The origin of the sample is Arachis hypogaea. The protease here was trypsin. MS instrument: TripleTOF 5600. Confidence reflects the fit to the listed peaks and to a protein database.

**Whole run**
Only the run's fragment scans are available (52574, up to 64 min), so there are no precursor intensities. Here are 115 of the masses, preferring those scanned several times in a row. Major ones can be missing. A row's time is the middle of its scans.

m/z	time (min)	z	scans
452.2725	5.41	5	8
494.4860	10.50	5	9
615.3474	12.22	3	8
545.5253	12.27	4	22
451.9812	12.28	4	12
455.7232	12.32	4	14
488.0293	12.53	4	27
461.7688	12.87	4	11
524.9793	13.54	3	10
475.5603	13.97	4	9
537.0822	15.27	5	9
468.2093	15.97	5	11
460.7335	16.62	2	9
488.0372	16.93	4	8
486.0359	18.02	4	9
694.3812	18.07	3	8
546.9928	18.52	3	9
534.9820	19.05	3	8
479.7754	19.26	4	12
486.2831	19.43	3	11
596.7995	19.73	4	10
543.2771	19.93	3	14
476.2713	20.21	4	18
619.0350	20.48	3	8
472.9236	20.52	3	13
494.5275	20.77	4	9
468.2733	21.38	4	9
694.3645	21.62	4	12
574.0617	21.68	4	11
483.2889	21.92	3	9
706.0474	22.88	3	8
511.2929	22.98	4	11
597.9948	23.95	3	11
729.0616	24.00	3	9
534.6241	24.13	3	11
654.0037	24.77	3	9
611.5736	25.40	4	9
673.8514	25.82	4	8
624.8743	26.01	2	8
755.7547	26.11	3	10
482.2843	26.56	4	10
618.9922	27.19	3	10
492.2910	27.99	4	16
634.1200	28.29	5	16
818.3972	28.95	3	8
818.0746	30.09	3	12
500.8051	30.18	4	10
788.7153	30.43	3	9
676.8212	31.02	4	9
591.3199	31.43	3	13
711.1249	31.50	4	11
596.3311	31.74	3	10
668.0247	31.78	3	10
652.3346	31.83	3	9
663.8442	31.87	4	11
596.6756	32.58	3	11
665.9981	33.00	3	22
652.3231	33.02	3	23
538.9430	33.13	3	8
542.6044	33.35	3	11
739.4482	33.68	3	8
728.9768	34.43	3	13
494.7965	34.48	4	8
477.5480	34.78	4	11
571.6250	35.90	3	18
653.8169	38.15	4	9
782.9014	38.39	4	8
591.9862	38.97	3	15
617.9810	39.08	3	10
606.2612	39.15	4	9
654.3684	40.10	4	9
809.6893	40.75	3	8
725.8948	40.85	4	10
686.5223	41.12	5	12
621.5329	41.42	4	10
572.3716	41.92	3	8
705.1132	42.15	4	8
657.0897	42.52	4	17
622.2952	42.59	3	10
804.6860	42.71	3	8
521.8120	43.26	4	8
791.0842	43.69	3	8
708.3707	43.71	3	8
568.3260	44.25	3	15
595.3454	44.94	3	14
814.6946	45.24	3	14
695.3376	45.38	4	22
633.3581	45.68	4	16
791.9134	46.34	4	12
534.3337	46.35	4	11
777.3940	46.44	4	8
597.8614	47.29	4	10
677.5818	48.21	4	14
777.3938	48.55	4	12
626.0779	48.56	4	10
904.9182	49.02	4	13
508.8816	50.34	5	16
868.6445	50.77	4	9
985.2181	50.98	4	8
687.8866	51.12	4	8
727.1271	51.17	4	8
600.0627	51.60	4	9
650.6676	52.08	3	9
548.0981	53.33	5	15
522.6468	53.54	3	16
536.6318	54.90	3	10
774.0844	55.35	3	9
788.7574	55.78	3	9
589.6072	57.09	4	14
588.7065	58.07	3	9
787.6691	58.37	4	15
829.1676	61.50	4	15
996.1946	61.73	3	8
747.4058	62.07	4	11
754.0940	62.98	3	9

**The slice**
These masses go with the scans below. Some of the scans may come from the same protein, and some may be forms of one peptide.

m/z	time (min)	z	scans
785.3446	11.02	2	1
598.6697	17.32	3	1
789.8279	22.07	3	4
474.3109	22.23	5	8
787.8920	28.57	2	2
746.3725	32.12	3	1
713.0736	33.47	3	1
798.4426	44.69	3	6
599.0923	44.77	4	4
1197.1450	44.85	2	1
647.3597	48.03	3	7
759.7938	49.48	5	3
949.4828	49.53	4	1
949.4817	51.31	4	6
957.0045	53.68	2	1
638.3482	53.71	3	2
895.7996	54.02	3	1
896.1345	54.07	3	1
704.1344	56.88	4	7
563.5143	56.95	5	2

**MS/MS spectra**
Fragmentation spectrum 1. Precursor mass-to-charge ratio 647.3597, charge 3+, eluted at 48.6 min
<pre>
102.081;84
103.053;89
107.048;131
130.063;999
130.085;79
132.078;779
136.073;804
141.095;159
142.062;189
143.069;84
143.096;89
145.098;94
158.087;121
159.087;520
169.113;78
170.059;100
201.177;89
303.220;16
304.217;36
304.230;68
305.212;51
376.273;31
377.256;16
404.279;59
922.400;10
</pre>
Putative IDs: unknown

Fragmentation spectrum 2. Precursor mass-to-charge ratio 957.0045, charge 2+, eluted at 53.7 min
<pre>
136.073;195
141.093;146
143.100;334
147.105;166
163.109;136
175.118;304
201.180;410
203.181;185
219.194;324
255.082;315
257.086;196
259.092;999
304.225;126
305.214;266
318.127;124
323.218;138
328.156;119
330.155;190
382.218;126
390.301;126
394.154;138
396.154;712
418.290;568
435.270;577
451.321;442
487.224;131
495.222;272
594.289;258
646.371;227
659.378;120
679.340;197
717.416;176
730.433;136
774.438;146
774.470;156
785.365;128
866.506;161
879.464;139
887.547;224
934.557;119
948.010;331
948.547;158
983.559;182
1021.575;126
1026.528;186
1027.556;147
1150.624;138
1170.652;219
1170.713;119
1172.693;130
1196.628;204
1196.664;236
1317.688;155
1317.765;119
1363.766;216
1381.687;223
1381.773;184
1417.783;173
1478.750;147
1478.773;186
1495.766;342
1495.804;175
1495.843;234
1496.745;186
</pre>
Putative IDs:
1. (itraq8)-LNNAGIFTVEDFLR: 0.99
Matched peaks:
435.270 → y3
418.290 → b1
1495.766 → y13
948.010 → precursor-H2O^2
175.118 → y1
305.214 → tag ion
646.371 → b3
1381.687 → y12
1363.766 → b10
1196.628 → y10
679.340 → y5
1026.528 → y8
1478.773 → b11
717.416 → b4
1478.750 → y13-NH3
774.438 → b5
879.464 → y7
390.301 → a1

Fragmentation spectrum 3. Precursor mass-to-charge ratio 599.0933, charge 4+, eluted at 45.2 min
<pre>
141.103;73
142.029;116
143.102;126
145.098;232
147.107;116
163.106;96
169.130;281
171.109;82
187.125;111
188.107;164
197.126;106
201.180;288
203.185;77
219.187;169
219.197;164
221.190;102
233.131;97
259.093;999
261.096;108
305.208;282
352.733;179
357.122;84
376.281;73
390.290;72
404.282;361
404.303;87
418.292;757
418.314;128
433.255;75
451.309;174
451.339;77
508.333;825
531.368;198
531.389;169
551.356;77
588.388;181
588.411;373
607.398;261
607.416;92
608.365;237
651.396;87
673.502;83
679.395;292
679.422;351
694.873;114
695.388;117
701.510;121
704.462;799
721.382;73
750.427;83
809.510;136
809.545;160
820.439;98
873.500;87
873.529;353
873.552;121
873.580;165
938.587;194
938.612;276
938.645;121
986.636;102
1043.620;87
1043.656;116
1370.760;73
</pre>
Putative IDs:
1. (itraq8)-ILGLGDLGC(cam)QGMGIPVGK(itraq8): 0.99
Matched peaks:
508.333 → y2
704.462 → y4
418.292 → b1
588.411 → b3
873.529 → b6
352.733 → y4^2
531.389 → b2
1043.656 → b8
986.636 → b7
607.416 → y3
1370.760 → b11-H2O

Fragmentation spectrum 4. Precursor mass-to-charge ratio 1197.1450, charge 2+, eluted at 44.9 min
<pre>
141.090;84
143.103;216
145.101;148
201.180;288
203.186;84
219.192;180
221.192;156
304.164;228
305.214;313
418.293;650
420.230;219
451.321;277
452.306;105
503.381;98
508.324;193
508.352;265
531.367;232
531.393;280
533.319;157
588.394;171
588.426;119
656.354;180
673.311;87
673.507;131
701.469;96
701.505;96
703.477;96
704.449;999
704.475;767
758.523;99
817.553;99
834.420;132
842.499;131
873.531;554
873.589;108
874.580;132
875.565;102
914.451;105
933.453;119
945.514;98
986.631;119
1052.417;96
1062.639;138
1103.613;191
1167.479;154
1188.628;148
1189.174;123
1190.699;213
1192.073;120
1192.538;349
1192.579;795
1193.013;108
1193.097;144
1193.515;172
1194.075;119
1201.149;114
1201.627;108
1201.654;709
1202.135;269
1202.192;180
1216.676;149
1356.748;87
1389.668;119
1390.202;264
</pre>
Same neutral mass as scan 3, at another charge and at about the same time. The peaks in common include that scan's b1, b2, b6, b7 and y4.
Putative IDs:
1. (itraq8)-ILGLGDLGC(cam)QGMGIPVGK(itraq8): 0.99
Matched peaks:
704.449 → y4
418.293 → b1
873.531 → b6
305.214 → tag ion
531.393 → b2
451.321 → y1
508.352 → y2
1190.699 → y9
588.394 → b3
1062.639 → y8
874.580 → y6
986.631 → b7
758.523 → b5
817.553 → y5
503.381 → a2
701.505 → b4

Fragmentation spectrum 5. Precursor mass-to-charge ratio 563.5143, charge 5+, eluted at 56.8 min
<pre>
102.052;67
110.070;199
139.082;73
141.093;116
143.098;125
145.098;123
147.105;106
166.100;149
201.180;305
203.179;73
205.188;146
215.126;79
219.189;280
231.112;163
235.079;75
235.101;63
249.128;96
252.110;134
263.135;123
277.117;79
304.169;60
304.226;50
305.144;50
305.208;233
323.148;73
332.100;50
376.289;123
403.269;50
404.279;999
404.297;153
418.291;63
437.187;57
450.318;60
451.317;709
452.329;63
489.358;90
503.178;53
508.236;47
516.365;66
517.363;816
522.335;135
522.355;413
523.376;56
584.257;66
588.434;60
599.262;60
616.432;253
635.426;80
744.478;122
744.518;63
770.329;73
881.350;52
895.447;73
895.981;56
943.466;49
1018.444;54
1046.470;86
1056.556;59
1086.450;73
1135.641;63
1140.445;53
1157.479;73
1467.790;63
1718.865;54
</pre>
Putative IDs:
1. (itraq8)-VLVQFEDFANHNAFELLAK(itraq8): 0.99
Matched peaks:
404.279 → b1
517.363 → b2
451.317 → y1
522.355 → y2
616.432 → b3
110.070 → H immonium
252.110 → internal-NH
376.289 → a1
744.478 → b4
277.117 → internal-FE
323.148 → internal-ANH
895.447 → b13^2
1467.790 → b10
1135.641 → b7
588.434 → a3
437.187 → internal-ANHN
1718.865 → b12

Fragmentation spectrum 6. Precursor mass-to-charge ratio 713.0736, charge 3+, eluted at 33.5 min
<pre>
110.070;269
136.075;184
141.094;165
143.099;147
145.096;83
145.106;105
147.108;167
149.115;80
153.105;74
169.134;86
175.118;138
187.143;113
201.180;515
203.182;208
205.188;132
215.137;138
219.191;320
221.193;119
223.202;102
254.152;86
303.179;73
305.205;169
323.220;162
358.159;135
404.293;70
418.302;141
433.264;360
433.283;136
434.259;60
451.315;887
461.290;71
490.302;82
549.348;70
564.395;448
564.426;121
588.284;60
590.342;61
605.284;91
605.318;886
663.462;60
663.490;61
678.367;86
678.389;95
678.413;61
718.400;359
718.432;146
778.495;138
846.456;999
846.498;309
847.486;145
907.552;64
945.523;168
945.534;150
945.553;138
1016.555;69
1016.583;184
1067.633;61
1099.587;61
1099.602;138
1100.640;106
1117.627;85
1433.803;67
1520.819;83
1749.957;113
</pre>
Putative IDs:
1. (itraq8)-QGDIQVATLEDVIK(itraq8): 0.99
Matched peaks:
846.456 → b5
451.315 → y1
605.318 → b3
564.395 → y2
433.264 → b1
718.400 → b4
945.534 → b6
215.137 → internal-TL
778.495 → y4
1099.602 → b8-H2O
358.159 → internal-LED
187.143 → internal-TL-CO
1117.627 → b8
490.302 → b2
1016.555 → b7
907.552 → y5
663.462 → y3
588.284 → b3-NH3

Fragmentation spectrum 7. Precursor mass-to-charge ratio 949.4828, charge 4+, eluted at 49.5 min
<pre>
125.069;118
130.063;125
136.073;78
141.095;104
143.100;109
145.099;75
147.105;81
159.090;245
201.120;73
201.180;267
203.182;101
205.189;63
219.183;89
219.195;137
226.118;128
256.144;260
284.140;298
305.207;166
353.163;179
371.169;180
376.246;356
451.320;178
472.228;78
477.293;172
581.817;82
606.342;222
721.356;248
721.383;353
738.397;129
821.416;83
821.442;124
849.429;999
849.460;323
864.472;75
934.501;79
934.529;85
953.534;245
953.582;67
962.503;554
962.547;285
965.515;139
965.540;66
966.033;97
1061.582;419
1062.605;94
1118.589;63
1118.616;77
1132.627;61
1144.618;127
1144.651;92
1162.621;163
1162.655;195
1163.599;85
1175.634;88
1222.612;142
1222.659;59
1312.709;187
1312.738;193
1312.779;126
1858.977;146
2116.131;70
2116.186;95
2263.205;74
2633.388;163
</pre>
Putative IDs:
1. (itraq8)-ATEDQLVTPWSFSVASGYTLLRDPQYNK(itraq8): 0.99
Matched peaks:
849.429 → b5
962.503 → b6
1061.582 → b7
376.246 → b1
849.460 → y11-NH3^2
284.140 → internal-PW
256.144 → internal-PW-CO
721.356 → b4
953.534 → y5
159.090 → W immonium
606.342 → b3
371.169 → internal-PWS
353.163 → internal-PWS-H2O
451.320 → y1
477.293 → b2
1162.621 → b8
2633.388 → y20
1858.977 → y13
965.515 → y14^2
226.118 → internal-PQ
1144.618 → b8-H2O
1175.634 → y18^2
136.073 → Y immonium
2263.205 → y17
2116.131 → y16

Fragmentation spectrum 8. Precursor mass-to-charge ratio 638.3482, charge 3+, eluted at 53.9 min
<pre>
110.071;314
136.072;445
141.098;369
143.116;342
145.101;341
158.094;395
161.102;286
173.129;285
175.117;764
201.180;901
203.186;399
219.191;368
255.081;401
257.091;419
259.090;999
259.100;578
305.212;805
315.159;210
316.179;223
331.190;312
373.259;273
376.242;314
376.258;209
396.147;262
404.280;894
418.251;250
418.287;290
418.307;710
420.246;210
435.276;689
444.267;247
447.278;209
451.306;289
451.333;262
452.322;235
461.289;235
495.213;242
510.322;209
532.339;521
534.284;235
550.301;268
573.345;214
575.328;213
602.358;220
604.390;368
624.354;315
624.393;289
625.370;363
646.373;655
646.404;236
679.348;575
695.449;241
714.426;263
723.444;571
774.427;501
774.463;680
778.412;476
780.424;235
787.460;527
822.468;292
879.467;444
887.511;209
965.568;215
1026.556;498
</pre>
The same neutral mass as scan 2, at another charge and at about the same time. Recurring here: that scan's b3, b5, y1, y3, y5 and y7.
Putative IDs:
1. (itraq8)-LNNAGIFTVEDFLR: 0.99
Matched peaks:
305.212 → tag ion
175.117 → y1
435.276 → y3
646.373 → b3
679.348 → y5
532.339 → b2
774.427 → b5
778.412 → y6
879.467 → y7
158.094 → y1-NH3
550.301 → y4
418.251 → y3-NH3
887.511 → b6

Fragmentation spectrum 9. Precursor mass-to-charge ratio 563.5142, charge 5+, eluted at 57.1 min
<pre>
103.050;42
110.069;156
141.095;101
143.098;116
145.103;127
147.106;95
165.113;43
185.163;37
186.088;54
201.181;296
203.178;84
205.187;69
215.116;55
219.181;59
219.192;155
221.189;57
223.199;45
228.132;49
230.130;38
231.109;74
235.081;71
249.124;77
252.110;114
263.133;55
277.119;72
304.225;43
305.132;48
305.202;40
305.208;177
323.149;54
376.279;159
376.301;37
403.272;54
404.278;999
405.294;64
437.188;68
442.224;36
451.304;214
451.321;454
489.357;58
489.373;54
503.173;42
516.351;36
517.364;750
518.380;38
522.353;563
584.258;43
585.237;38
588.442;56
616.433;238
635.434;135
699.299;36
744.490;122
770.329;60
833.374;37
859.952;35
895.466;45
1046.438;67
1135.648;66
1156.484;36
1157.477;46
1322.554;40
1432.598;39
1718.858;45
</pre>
Same precursor as scan 5 and at about the same time. Shared peaks include scan 5's b2, b3, b4, b7, b12, b13^2, y1 and y2.
Putative IDs:
1. (itraq8)-VLVQFEDFANHNAFELLAK(itraq8): 0.99
Matched peaks:
404.278 → b1
517.364 → b2
522.353 → y2
451.321 → y1
616.433 → b3
376.279 → a1
110.069 → H immonium
635.434 → y3
744.490 → b4
252.110 → internal-NH
249.124 → internal-FE-CO
277.119 → internal-FE
437.188 → internal-ANHN
1135.648 → b7
588.442 → a3
186.088 → internal-AN
489.373 → a2
228.132 → internal-VQ
895.466 → b13^2
1718.858 → b12
859.952 → b12^2

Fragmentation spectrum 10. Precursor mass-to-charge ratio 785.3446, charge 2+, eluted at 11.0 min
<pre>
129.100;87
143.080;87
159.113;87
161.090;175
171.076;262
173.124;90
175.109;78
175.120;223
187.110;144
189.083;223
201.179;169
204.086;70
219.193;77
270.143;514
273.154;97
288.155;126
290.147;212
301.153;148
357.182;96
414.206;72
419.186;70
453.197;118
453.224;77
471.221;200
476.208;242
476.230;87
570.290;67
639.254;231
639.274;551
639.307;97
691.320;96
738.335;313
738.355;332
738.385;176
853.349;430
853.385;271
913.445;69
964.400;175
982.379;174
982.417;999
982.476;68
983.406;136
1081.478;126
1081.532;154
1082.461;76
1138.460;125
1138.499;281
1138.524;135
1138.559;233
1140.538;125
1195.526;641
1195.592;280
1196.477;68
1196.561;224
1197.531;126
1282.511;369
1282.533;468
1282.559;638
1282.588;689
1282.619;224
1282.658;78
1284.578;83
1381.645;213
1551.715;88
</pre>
Putative IDs:
1. STVSGGVEDVYGEDR: 0.99
Matched peaks:
982.417 → y8
1195.526 → y11
1282.559 → y12
639.274 → y5
270.143 → b3-H2O
738.335 → y6
1138.499 → y10
853.385 → y7
171.076 → b2-H2O
476.208 → y4
175.120 → y1
189.083 → b2
1381.645 → y13
290.147 → y2
471.221 → b6-H2O
964.400 → y8-H2O
161.090 → a2
301.153 → internal-VSGG
187.110 → internal-VS
1081.478 → y9
288.155 → b3
357.182 → b4-H2O
691.320 → y13^2
159.113 → internal-VS-CO
414.206 → b5-H2O
419.186 → y3
570.290 → b7-H2O

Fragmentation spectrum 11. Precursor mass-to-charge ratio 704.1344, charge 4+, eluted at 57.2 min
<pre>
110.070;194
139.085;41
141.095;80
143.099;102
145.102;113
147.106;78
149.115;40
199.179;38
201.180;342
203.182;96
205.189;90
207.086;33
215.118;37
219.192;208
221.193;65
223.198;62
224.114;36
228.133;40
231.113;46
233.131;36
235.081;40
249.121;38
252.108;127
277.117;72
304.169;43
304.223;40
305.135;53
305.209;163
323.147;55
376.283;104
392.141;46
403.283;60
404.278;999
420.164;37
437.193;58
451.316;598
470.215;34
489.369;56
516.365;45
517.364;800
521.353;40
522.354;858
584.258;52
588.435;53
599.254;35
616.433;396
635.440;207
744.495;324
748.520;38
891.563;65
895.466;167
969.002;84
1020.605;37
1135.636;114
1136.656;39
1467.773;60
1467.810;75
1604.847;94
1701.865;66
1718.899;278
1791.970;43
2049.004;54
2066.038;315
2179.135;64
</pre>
The same neutral mass as scan 9, at another charge and at about the same time. Shared peaks include that scan's b2, b3, b4, b7, b13^2, y1, y2 and y3.
Putative IDs:
1. (itraq8)-VLVQFEDFANHNAFELLAK(itraq8): 0.99
Matched peaks:
404.278 → b1
522.354 → y2
517.364 → b2
451.316 → y1
616.433 → b3
744.495 → b4
2066.038 → b15
1718.899 → b12
635.440 → y3
110.070 → H immonium
895.466 → b13^2
252.108 → internal-NH
1135.636 → b7
376.283 → a1
1604.847 → b11
969.002 → b14^2
277.117 → internal-FE
1701.865 → b12-NH3
891.563 → b5
2179.135 → b16
1467.773 → b10
437.193 → internal-ANHN
489.369 → a2
323.147 → internal-ANH
2049.004 → b15-NH3
588.435 → a3
228.133 → internal-VQ
748.520 → y4
1020.605 → b6
224.114 → internal-NH-CO
470.215 → internal-FANH

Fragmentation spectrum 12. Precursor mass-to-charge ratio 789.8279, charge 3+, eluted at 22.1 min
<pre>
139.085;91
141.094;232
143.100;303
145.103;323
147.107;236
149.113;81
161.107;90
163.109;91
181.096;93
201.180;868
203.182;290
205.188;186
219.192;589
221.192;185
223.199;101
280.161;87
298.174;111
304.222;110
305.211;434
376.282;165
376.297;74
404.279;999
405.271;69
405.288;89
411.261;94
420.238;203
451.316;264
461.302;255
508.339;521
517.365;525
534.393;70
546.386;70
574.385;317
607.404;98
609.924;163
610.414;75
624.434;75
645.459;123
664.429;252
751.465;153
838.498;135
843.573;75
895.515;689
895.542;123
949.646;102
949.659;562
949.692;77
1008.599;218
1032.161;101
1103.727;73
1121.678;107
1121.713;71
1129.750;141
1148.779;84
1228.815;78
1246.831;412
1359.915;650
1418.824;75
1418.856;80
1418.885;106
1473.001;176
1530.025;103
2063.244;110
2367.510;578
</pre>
Putative IDs:
1. (itraq8)-VIK(itraq8)PTVLIGSSGVGK(itraq8): 0.99
Matched peaks:
404.279 → b1
895.515 → y7
1359.915 → b7
2367.510 → precursor
949.659 → b3
517.365 → b2
508.339 → y2
305.211 → tag ion
1246.831 → b6
574.385 → b5^2
451.316 → y1
664.429 → y4
1008.599 → y8
1473.001 → b8
376.282 → a1
751.465 → y5
1129.750 → b5-H2O
838.498 → y6
298.174 → internal-PTV
1121.678 → y9
1530.025 → b9
607.404 → y3
411.261 → internal-PTVL
1418.856 → y12
1228.815 → b6-H2O

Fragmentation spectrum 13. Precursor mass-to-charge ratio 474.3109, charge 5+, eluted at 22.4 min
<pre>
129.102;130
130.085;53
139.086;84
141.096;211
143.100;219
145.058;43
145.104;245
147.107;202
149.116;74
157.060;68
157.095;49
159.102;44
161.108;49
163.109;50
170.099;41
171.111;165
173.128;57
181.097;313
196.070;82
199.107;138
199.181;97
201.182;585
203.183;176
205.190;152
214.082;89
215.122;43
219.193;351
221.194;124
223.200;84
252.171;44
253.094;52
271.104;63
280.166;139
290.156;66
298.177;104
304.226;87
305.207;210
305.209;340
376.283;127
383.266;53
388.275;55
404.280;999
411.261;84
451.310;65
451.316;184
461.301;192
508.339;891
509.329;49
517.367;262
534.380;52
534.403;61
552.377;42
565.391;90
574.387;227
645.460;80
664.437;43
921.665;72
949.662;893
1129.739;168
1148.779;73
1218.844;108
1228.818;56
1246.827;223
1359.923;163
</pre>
The same neutral mass as scan 12, at another charge and at about the same time. Shared peaks include scan 12's b2, b3, b5^2, b6, b7, y1, y2 and y4.
Putative IDs:
1. (itraq8)-VIK(itraq8)PTVLIGSSGVGK(itraq8): 0.99
Matched peaks:
404.280 → b1
949.662 → b3
508.339 → y2
181.097 → internal-PT-H2O
517.367 → b2
574.387 → b5^2
1246.827 → b6
451.316 → y1
1129.739 → b5-H2O
171.111 → internal-IG
1359.923 → b7
280.166 → internal-PTV-H2O
199.107 → internal-PT
129.102 → internal-GV-CO
376.283 → a1
1218.844 → a6
298.177 → internal-PTV
411.261 → internal-PTVL
921.665 → a3
1228.818 → b6-H2O
383.266 → internal-VLIG
157.095 → internal-GV
664.437 → y4

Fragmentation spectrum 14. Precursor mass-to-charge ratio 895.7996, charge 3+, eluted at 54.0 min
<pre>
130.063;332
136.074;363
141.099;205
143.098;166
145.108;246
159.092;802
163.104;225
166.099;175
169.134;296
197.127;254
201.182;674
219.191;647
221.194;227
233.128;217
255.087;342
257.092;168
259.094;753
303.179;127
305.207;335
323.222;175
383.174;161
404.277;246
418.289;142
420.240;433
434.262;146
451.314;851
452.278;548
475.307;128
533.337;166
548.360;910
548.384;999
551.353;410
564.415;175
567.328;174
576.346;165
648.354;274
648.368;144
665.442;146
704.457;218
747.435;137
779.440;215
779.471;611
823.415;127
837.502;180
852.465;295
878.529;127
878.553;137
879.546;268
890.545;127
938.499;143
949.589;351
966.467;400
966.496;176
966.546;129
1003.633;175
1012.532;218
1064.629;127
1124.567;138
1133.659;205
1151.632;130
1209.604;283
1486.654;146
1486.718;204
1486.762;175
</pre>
Putative IDs:
1. (itraq8)-DLDGFNWGYNPVLWGVPK(itraq8): 0.99
Matched peaks:
548.384 → y2
451.314 → y1
159.092 → W immonium
420.240 → b1
136.074 → Y immonium
1209.604 → b8
648.354 → b3
704.457 → y4
1486.718 → b10
966.496 → b6
1003.633 → y6
533.337 → b2
938.499 → a6
890.545 → y5

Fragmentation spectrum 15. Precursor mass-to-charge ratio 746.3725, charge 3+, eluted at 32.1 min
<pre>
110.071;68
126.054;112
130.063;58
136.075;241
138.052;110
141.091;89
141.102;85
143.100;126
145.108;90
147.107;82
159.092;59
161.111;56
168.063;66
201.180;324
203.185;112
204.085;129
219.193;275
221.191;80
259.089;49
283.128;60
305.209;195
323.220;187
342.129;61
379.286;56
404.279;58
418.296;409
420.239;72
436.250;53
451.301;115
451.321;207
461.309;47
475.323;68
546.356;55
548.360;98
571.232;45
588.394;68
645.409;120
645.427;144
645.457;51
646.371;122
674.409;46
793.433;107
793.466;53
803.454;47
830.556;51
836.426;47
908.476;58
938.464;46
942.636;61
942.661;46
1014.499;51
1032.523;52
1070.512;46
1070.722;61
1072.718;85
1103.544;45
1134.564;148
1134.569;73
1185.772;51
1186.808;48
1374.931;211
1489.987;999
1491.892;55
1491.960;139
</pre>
Putative IDs:
1. (itraq8)-IQQENN(deam)APEDFPNFIR: 0.60
2. (itraq8)-IQQEN(deam)NAPEDFPNFIR: 0.35
Matched peaks, taking the likeliest candidate:
418.296 → b1
1134.564 → y9
646.371 → y5
793.433 → y6
908.476 → y7
546.356 → b2
1032.523 → b6
1014.499 → b6-H2O
803.454 → b4
674.409 → b3
1103.544 → b7

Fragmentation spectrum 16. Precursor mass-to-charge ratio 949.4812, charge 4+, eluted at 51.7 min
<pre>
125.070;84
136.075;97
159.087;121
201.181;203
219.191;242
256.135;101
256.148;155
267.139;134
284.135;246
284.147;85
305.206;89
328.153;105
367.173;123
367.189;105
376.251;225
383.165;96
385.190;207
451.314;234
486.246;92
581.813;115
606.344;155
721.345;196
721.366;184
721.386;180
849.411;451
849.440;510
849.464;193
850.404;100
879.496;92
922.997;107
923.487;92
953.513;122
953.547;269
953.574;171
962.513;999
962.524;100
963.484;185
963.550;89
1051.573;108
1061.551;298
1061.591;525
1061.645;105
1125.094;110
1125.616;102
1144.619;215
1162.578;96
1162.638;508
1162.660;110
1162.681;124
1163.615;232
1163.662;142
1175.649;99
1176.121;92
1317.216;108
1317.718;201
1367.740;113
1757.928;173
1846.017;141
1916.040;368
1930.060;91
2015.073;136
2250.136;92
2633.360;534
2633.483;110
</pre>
Putative IDs:
1. (itraq8)-ATEDQLVTPWTFSVASGYSLLRDPQYNK(itraq8): 0.99
Matched peaks:
962.513 → b6
2633.360 → y20
1061.591 → b7
1162.638 → b8
849.411 → b5
1916.040 → y14
953.547 → y5
451.314 → y1
376.251 → b1
1144.619 → b8-H2O
385.190 → internal-TPW
721.366 → b4
1757.928 → y12
606.344 → b3
2015.073 → y15
1125.094 → y17^2
1051.573 → y16^2
922.997 → y13^2
136.075 → Y immonium

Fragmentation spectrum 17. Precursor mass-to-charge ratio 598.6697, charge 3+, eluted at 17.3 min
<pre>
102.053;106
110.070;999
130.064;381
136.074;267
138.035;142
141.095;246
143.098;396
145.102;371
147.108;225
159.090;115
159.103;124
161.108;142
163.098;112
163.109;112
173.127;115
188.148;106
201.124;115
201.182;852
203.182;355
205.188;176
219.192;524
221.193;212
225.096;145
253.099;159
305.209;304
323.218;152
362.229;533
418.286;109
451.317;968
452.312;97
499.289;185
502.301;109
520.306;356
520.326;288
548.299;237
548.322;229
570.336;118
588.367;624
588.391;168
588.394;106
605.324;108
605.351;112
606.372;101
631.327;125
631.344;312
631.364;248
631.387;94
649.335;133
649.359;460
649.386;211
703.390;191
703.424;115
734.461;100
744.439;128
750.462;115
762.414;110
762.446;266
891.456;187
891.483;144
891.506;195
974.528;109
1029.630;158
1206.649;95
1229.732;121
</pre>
Putative IDs:
1. (itraq8)-GWTLETVDHK(itraq8): 0.99
Matched peaks:
110.070 → H immonium
451.317 → y1
588.367 → y2
362.229 → b1
649.359 → b3
631.344 → b3-H2O
305.209 → tag ion
520.326 → a2
762.446 → b4
548.322 → b2
703.390 → y3
891.483 → b5
744.439 → b4-H2O
159.090 → W immonium
974.528 → b6-H2O
102.053 → E immonium
1206.649 → b8

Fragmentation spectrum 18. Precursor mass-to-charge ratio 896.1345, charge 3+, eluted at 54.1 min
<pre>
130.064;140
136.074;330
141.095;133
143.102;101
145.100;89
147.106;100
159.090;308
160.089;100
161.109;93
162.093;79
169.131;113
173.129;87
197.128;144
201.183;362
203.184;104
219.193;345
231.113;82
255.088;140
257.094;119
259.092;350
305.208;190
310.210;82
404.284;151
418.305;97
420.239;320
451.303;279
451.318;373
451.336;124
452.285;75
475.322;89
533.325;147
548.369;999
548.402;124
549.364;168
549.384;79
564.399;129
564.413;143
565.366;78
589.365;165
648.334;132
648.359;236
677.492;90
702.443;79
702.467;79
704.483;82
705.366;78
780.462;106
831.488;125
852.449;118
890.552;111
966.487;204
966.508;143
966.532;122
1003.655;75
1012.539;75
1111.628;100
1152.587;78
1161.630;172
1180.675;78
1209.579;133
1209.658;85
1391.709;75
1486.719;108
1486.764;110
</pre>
Putative IDs:
1. (itraq8)-DLDGFNWGYNPVLWGVPK(itraq8) as its M+1 isotope: 0.80
2. (itraq8)-DLDGFNWGYN(deam)PVLWGVPK(itraq8): 0.20
Matched peaks, taking the likeliest candidate:
548.369 → y2
451.318 → y1
136.074 → Y immonium
420.239 → b1
159.090 → W immonium
648.359 → b3
966.487 → b6
533.325 → b2
1209.579 → b8
852.449 → b5
890.552 → y5
1486.719 → b10
705.366 → b4

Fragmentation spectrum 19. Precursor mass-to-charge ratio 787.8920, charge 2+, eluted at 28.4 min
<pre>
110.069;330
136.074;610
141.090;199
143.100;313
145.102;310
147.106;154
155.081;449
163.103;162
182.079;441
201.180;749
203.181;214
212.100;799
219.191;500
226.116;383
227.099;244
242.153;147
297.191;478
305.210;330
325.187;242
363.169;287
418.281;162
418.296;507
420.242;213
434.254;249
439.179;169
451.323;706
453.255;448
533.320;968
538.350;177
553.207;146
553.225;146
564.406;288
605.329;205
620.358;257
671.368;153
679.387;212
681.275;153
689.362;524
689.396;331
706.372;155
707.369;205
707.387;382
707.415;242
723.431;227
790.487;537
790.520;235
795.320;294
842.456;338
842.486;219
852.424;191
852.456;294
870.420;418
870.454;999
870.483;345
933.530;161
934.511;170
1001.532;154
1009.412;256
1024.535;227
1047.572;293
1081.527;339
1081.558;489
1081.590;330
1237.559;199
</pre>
Putative IDs:
1. (itraq8)-LDSSYPGGLQAY: 0.99
Matched peaks:
870.454 → b5
533.320 → b2
136.074 → Y immonium
418.296 → b1
1081.558 → b8
182.079 → y1
707.387 → b4
842.456 → a5
305.210 → tag ion
852.456 → b5-H2O
363.169 → y3-H2O
620.358 → b3
325.187 → internal-PGGL
1024.535 → b7

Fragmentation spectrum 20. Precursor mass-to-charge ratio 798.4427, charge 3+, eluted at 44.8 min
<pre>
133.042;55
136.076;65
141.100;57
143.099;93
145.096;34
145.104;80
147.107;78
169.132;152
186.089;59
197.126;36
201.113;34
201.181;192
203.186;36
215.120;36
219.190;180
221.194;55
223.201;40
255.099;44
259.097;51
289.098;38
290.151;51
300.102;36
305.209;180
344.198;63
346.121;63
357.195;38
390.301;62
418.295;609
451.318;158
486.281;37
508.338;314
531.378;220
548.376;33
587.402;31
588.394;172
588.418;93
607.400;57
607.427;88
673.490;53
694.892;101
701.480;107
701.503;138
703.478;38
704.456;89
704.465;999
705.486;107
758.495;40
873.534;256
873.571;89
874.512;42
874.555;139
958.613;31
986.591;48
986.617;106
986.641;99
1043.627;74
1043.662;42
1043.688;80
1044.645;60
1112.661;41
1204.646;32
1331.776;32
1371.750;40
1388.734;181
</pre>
The same neutral mass as scan 4, in a different charge state and at about the same time. Shared peaks include that scan's b1, b3, b6, b7, y1 and y4.
Putative IDs:
1. (itraq8)-ILGLGDLGC(cam)QGMGIPVGK(itraq8): 0.99
Matched peaks:
704.465 → y4
418.295 → b1
508.338 → y2
873.534 → b6
531.378 → b2
1388.734 → b11
305.209 → tag ion
588.394 → b3
451.318 → y1
169.132 → internal-PV-CO
874.555 → y6
701.480 → b4
986.617 → b7
1043.627 → b8
390.301 → a1
607.400 → y3
133.042 → C(cam) immonium
673.490 → a4
758.495 → b5
1371.750 → b11-NH3
197.126 → internal-PV
958.613 → a7

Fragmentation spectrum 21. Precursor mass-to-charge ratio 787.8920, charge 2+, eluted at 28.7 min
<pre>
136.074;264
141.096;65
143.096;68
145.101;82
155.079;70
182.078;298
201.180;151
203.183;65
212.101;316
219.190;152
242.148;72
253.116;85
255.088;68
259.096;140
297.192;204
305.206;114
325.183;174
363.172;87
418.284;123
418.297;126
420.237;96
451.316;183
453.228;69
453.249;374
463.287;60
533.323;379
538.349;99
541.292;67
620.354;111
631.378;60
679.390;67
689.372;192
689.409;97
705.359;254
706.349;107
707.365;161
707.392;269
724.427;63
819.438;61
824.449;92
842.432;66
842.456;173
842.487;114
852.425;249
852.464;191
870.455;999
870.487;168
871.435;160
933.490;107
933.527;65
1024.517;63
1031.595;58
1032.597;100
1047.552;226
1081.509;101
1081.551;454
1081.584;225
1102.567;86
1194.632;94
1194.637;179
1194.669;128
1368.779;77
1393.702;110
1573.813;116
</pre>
The same precursor as scan 19 and at about the same time. Shared peaks include scan 19's b1, b2, b3, b4, b5, b7, b8 and y1.
Putative IDs:
1. (itraq8)-LDSSYPGGLQAY: 0.99
Matched peaks:
870.455 → b5
1081.551 → b8
533.323 → b2
453.249 → internal-PGGLQ
212.101 → internal-PGG
182.078 → y1
707.392 → b4
136.074 → Y immonium
705.359 → y7
852.425 → b5-H2O
689.372 → b4-H2O
842.456 → a5
418.297 → b1
620.354 → b3
1393.702 → b11
1194.632 → b9
253.116 → y2
679.390 → a4
1024.517 → b7

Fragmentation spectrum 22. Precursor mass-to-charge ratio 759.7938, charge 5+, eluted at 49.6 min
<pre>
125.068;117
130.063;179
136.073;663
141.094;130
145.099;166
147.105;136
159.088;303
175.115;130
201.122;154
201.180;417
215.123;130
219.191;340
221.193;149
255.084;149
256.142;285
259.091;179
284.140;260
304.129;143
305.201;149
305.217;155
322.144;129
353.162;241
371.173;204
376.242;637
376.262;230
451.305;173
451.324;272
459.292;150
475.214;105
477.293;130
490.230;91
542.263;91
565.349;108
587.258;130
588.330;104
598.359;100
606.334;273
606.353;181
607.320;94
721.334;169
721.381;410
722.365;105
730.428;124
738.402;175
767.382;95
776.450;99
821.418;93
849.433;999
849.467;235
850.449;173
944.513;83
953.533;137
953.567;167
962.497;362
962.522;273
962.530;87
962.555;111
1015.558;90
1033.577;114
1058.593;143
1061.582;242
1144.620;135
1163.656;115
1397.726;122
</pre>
The same neutral mass as scan 7, in a different charge state and at about the same time. Recurring here: scan 7's b2, b3, b5, b6, b7, y1 and y5.
Putative IDs:
1. (itraq8)-ATEDQLVTPWSFSVASGYTLLRDPQYNK(itraq8): 0.85
Matched peaks:
849.433 → b5
136.073 → Y immonium
721.381 → b4
606.334 → b3
962.522 → b6
451.324 → y1
1061.582 → b7
353.162 → internal-PWS-H2O
849.467 → y11-NH3^2
371.173 → internal-PWS
305.217 → tag ion
459.292 → b2-H2O
304.129 → internal-SFS-H2O
1058.593 → y16^2
953.533 → y5
1144.620 → b8-H2O
477.293 → b2
322.144 → internal-SFS
588.330 → b3-H2O
776.450 → y10^2
944.513 → b6-H2O

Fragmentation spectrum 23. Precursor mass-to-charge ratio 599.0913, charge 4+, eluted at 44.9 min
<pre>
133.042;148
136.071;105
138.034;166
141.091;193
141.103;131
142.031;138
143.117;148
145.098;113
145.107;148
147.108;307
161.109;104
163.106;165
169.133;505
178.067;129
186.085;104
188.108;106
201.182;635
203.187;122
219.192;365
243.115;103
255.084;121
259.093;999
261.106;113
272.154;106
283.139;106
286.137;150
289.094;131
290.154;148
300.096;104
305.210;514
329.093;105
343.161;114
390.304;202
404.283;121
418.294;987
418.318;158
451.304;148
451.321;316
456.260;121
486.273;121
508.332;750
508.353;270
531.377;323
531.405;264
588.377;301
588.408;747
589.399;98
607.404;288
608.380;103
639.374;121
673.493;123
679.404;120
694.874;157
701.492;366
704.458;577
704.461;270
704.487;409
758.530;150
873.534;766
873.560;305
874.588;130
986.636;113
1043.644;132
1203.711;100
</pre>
The same precursor as scan 3 and at about the same time. The peaks in common include scan 3's b2, b3, b6, b7, b8, y2, y3 and y4.
Putative IDs:
1. (itraq8)-ILGLGDLGC(cam)QGMGIPVGK(itraq8): 0.99
Matched peaks:
418.294 → b1
873.534 → b6
508.332 → y2
588.408 → b3
305.210 → tag ion
701.492 → b4
531.377 → b2
451.321 → y1
607.404 → y3
704.461 → y4
390.304 → a1
133.042 → C(cam) immonium
1043.644 → b8
673.493 → a4
343.161 → internal-GLGD
986.636 → b7
589.399 → y3-H2O

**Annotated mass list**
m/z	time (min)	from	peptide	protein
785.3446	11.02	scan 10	STVSGGVEDVYGEDR	Malic enzyme (A0A445D2W2)
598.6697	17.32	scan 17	(itraq8)-GWTLETVDHK(itraq8)	UTP-monosaccharide-1-phosphate uridylyltransferase (A0A445BST8)
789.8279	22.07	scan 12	(itraq8)-VIK(itraq8)PTVLIGSSGVGK(itraq8)	Malic enzyme (A0A445D2W2)
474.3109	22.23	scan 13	(itraq8)-VIK(itraq8)PTVLIGSSGVGK(itraq8)	Malic enzyme (A0A445D2W2)
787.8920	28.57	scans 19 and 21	(itraq8)-LDSSYPGGLQAY	UTP-monosaccharide-1-phosphate uridylyltransferase (A0A445BST8)
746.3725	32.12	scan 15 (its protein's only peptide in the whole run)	(itraq8)-IQQENN(deam)APEDFPNFIR (site uncertain)	peptidylprolyl isomerase (A0A445AD11) (rests on one peptide)
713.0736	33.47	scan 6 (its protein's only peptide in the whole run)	(itraq8)-QGDIQVATLEDVIK(itraq8)	Protein TIC 22-like, chloroplastic (A0A445AAP5) (rests on one peptide)
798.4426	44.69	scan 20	(itraq8)-ILGLGDLGC(cam)QGMGIPVGK(itraq8)	Malic enzyme (A0A445D2W2)
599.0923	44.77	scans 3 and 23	(itraq8)-ILGLGDLGC(cam)QGMGIPVGK(itraq8)	Malic enzyme (A0A445D2W2)
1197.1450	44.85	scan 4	(itraq8)-ILGLGDLGC(cam)QGMGIPVGK(itraq8)	Malic enzyme (A0A445D2W2)
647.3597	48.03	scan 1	unassigned	-
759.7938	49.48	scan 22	(itraq8)-ATEDQLVTPWSFSVASGYTLLRDPQYNK(itraq8)	Malic enzyme (A0A445D2W2)
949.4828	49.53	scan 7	(itraq8)-ATEDQLVTPWSFSVASGYTLLRDPQYNK(itraq8)	Malic enzyme (A0A445D2W2)
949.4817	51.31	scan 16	(itraq8)-ATEDQLVTPWTFSVASGYSLLRDPQYNK(itraq8)	a variant or close relative of Malic enzyme (A0A445D2W2)
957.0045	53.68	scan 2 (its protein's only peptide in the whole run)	(itraq8)-LNNAGIFTVEDFLR	Calmodulin-binding protein 60 B (A0A445AV84) (rests on one peptide)
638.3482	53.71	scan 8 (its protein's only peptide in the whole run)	(itraq8)-LNNAGIFTVEDFLR	Calmodulin-binding protein 60 B (A0A445AV84) (rests on one peptide)
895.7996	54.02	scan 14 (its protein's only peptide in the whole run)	(itraq8)-DLDGFNWGYNPVLWGVPK(itraq8)	Pullulanase 1 (A0A444XRJ1) (rests on one peptide)
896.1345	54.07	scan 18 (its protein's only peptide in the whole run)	(itraq8)-DLDGFNWGYNPVLWGVPK(itraq8) as its M+1 isotope (uncertain)	Pullulanase 1 (A0A444XRJ1) (rests on one peptide)
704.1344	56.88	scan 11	(itraq8)-VLVQFEDFANHNAFELLAK(itraq8)	Malic enzyme (A0A445D2W2)
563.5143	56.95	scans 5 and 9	(itraq8)-VLVQFEDFANHNAFELLAK(itraq8)	Malic enzyme (A0A445D2W2)

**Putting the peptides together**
- Scans 3, 4, 5, 7, 9, 10, 11, 12, 13, 16, 20, 22 and 23: 6 peptides of Malic enzyme (Ahy_A05g023259, A0A445D2W2) or of its close relatives.
- Scans 17, 19 and 21: 2 peptides of UTP-monosaccharide-1-phosphate uridylyltransferase (Ahy_A08g038181, A0A445BST8). These scans cover residues 55-66 and 556-565 of its 612 residues.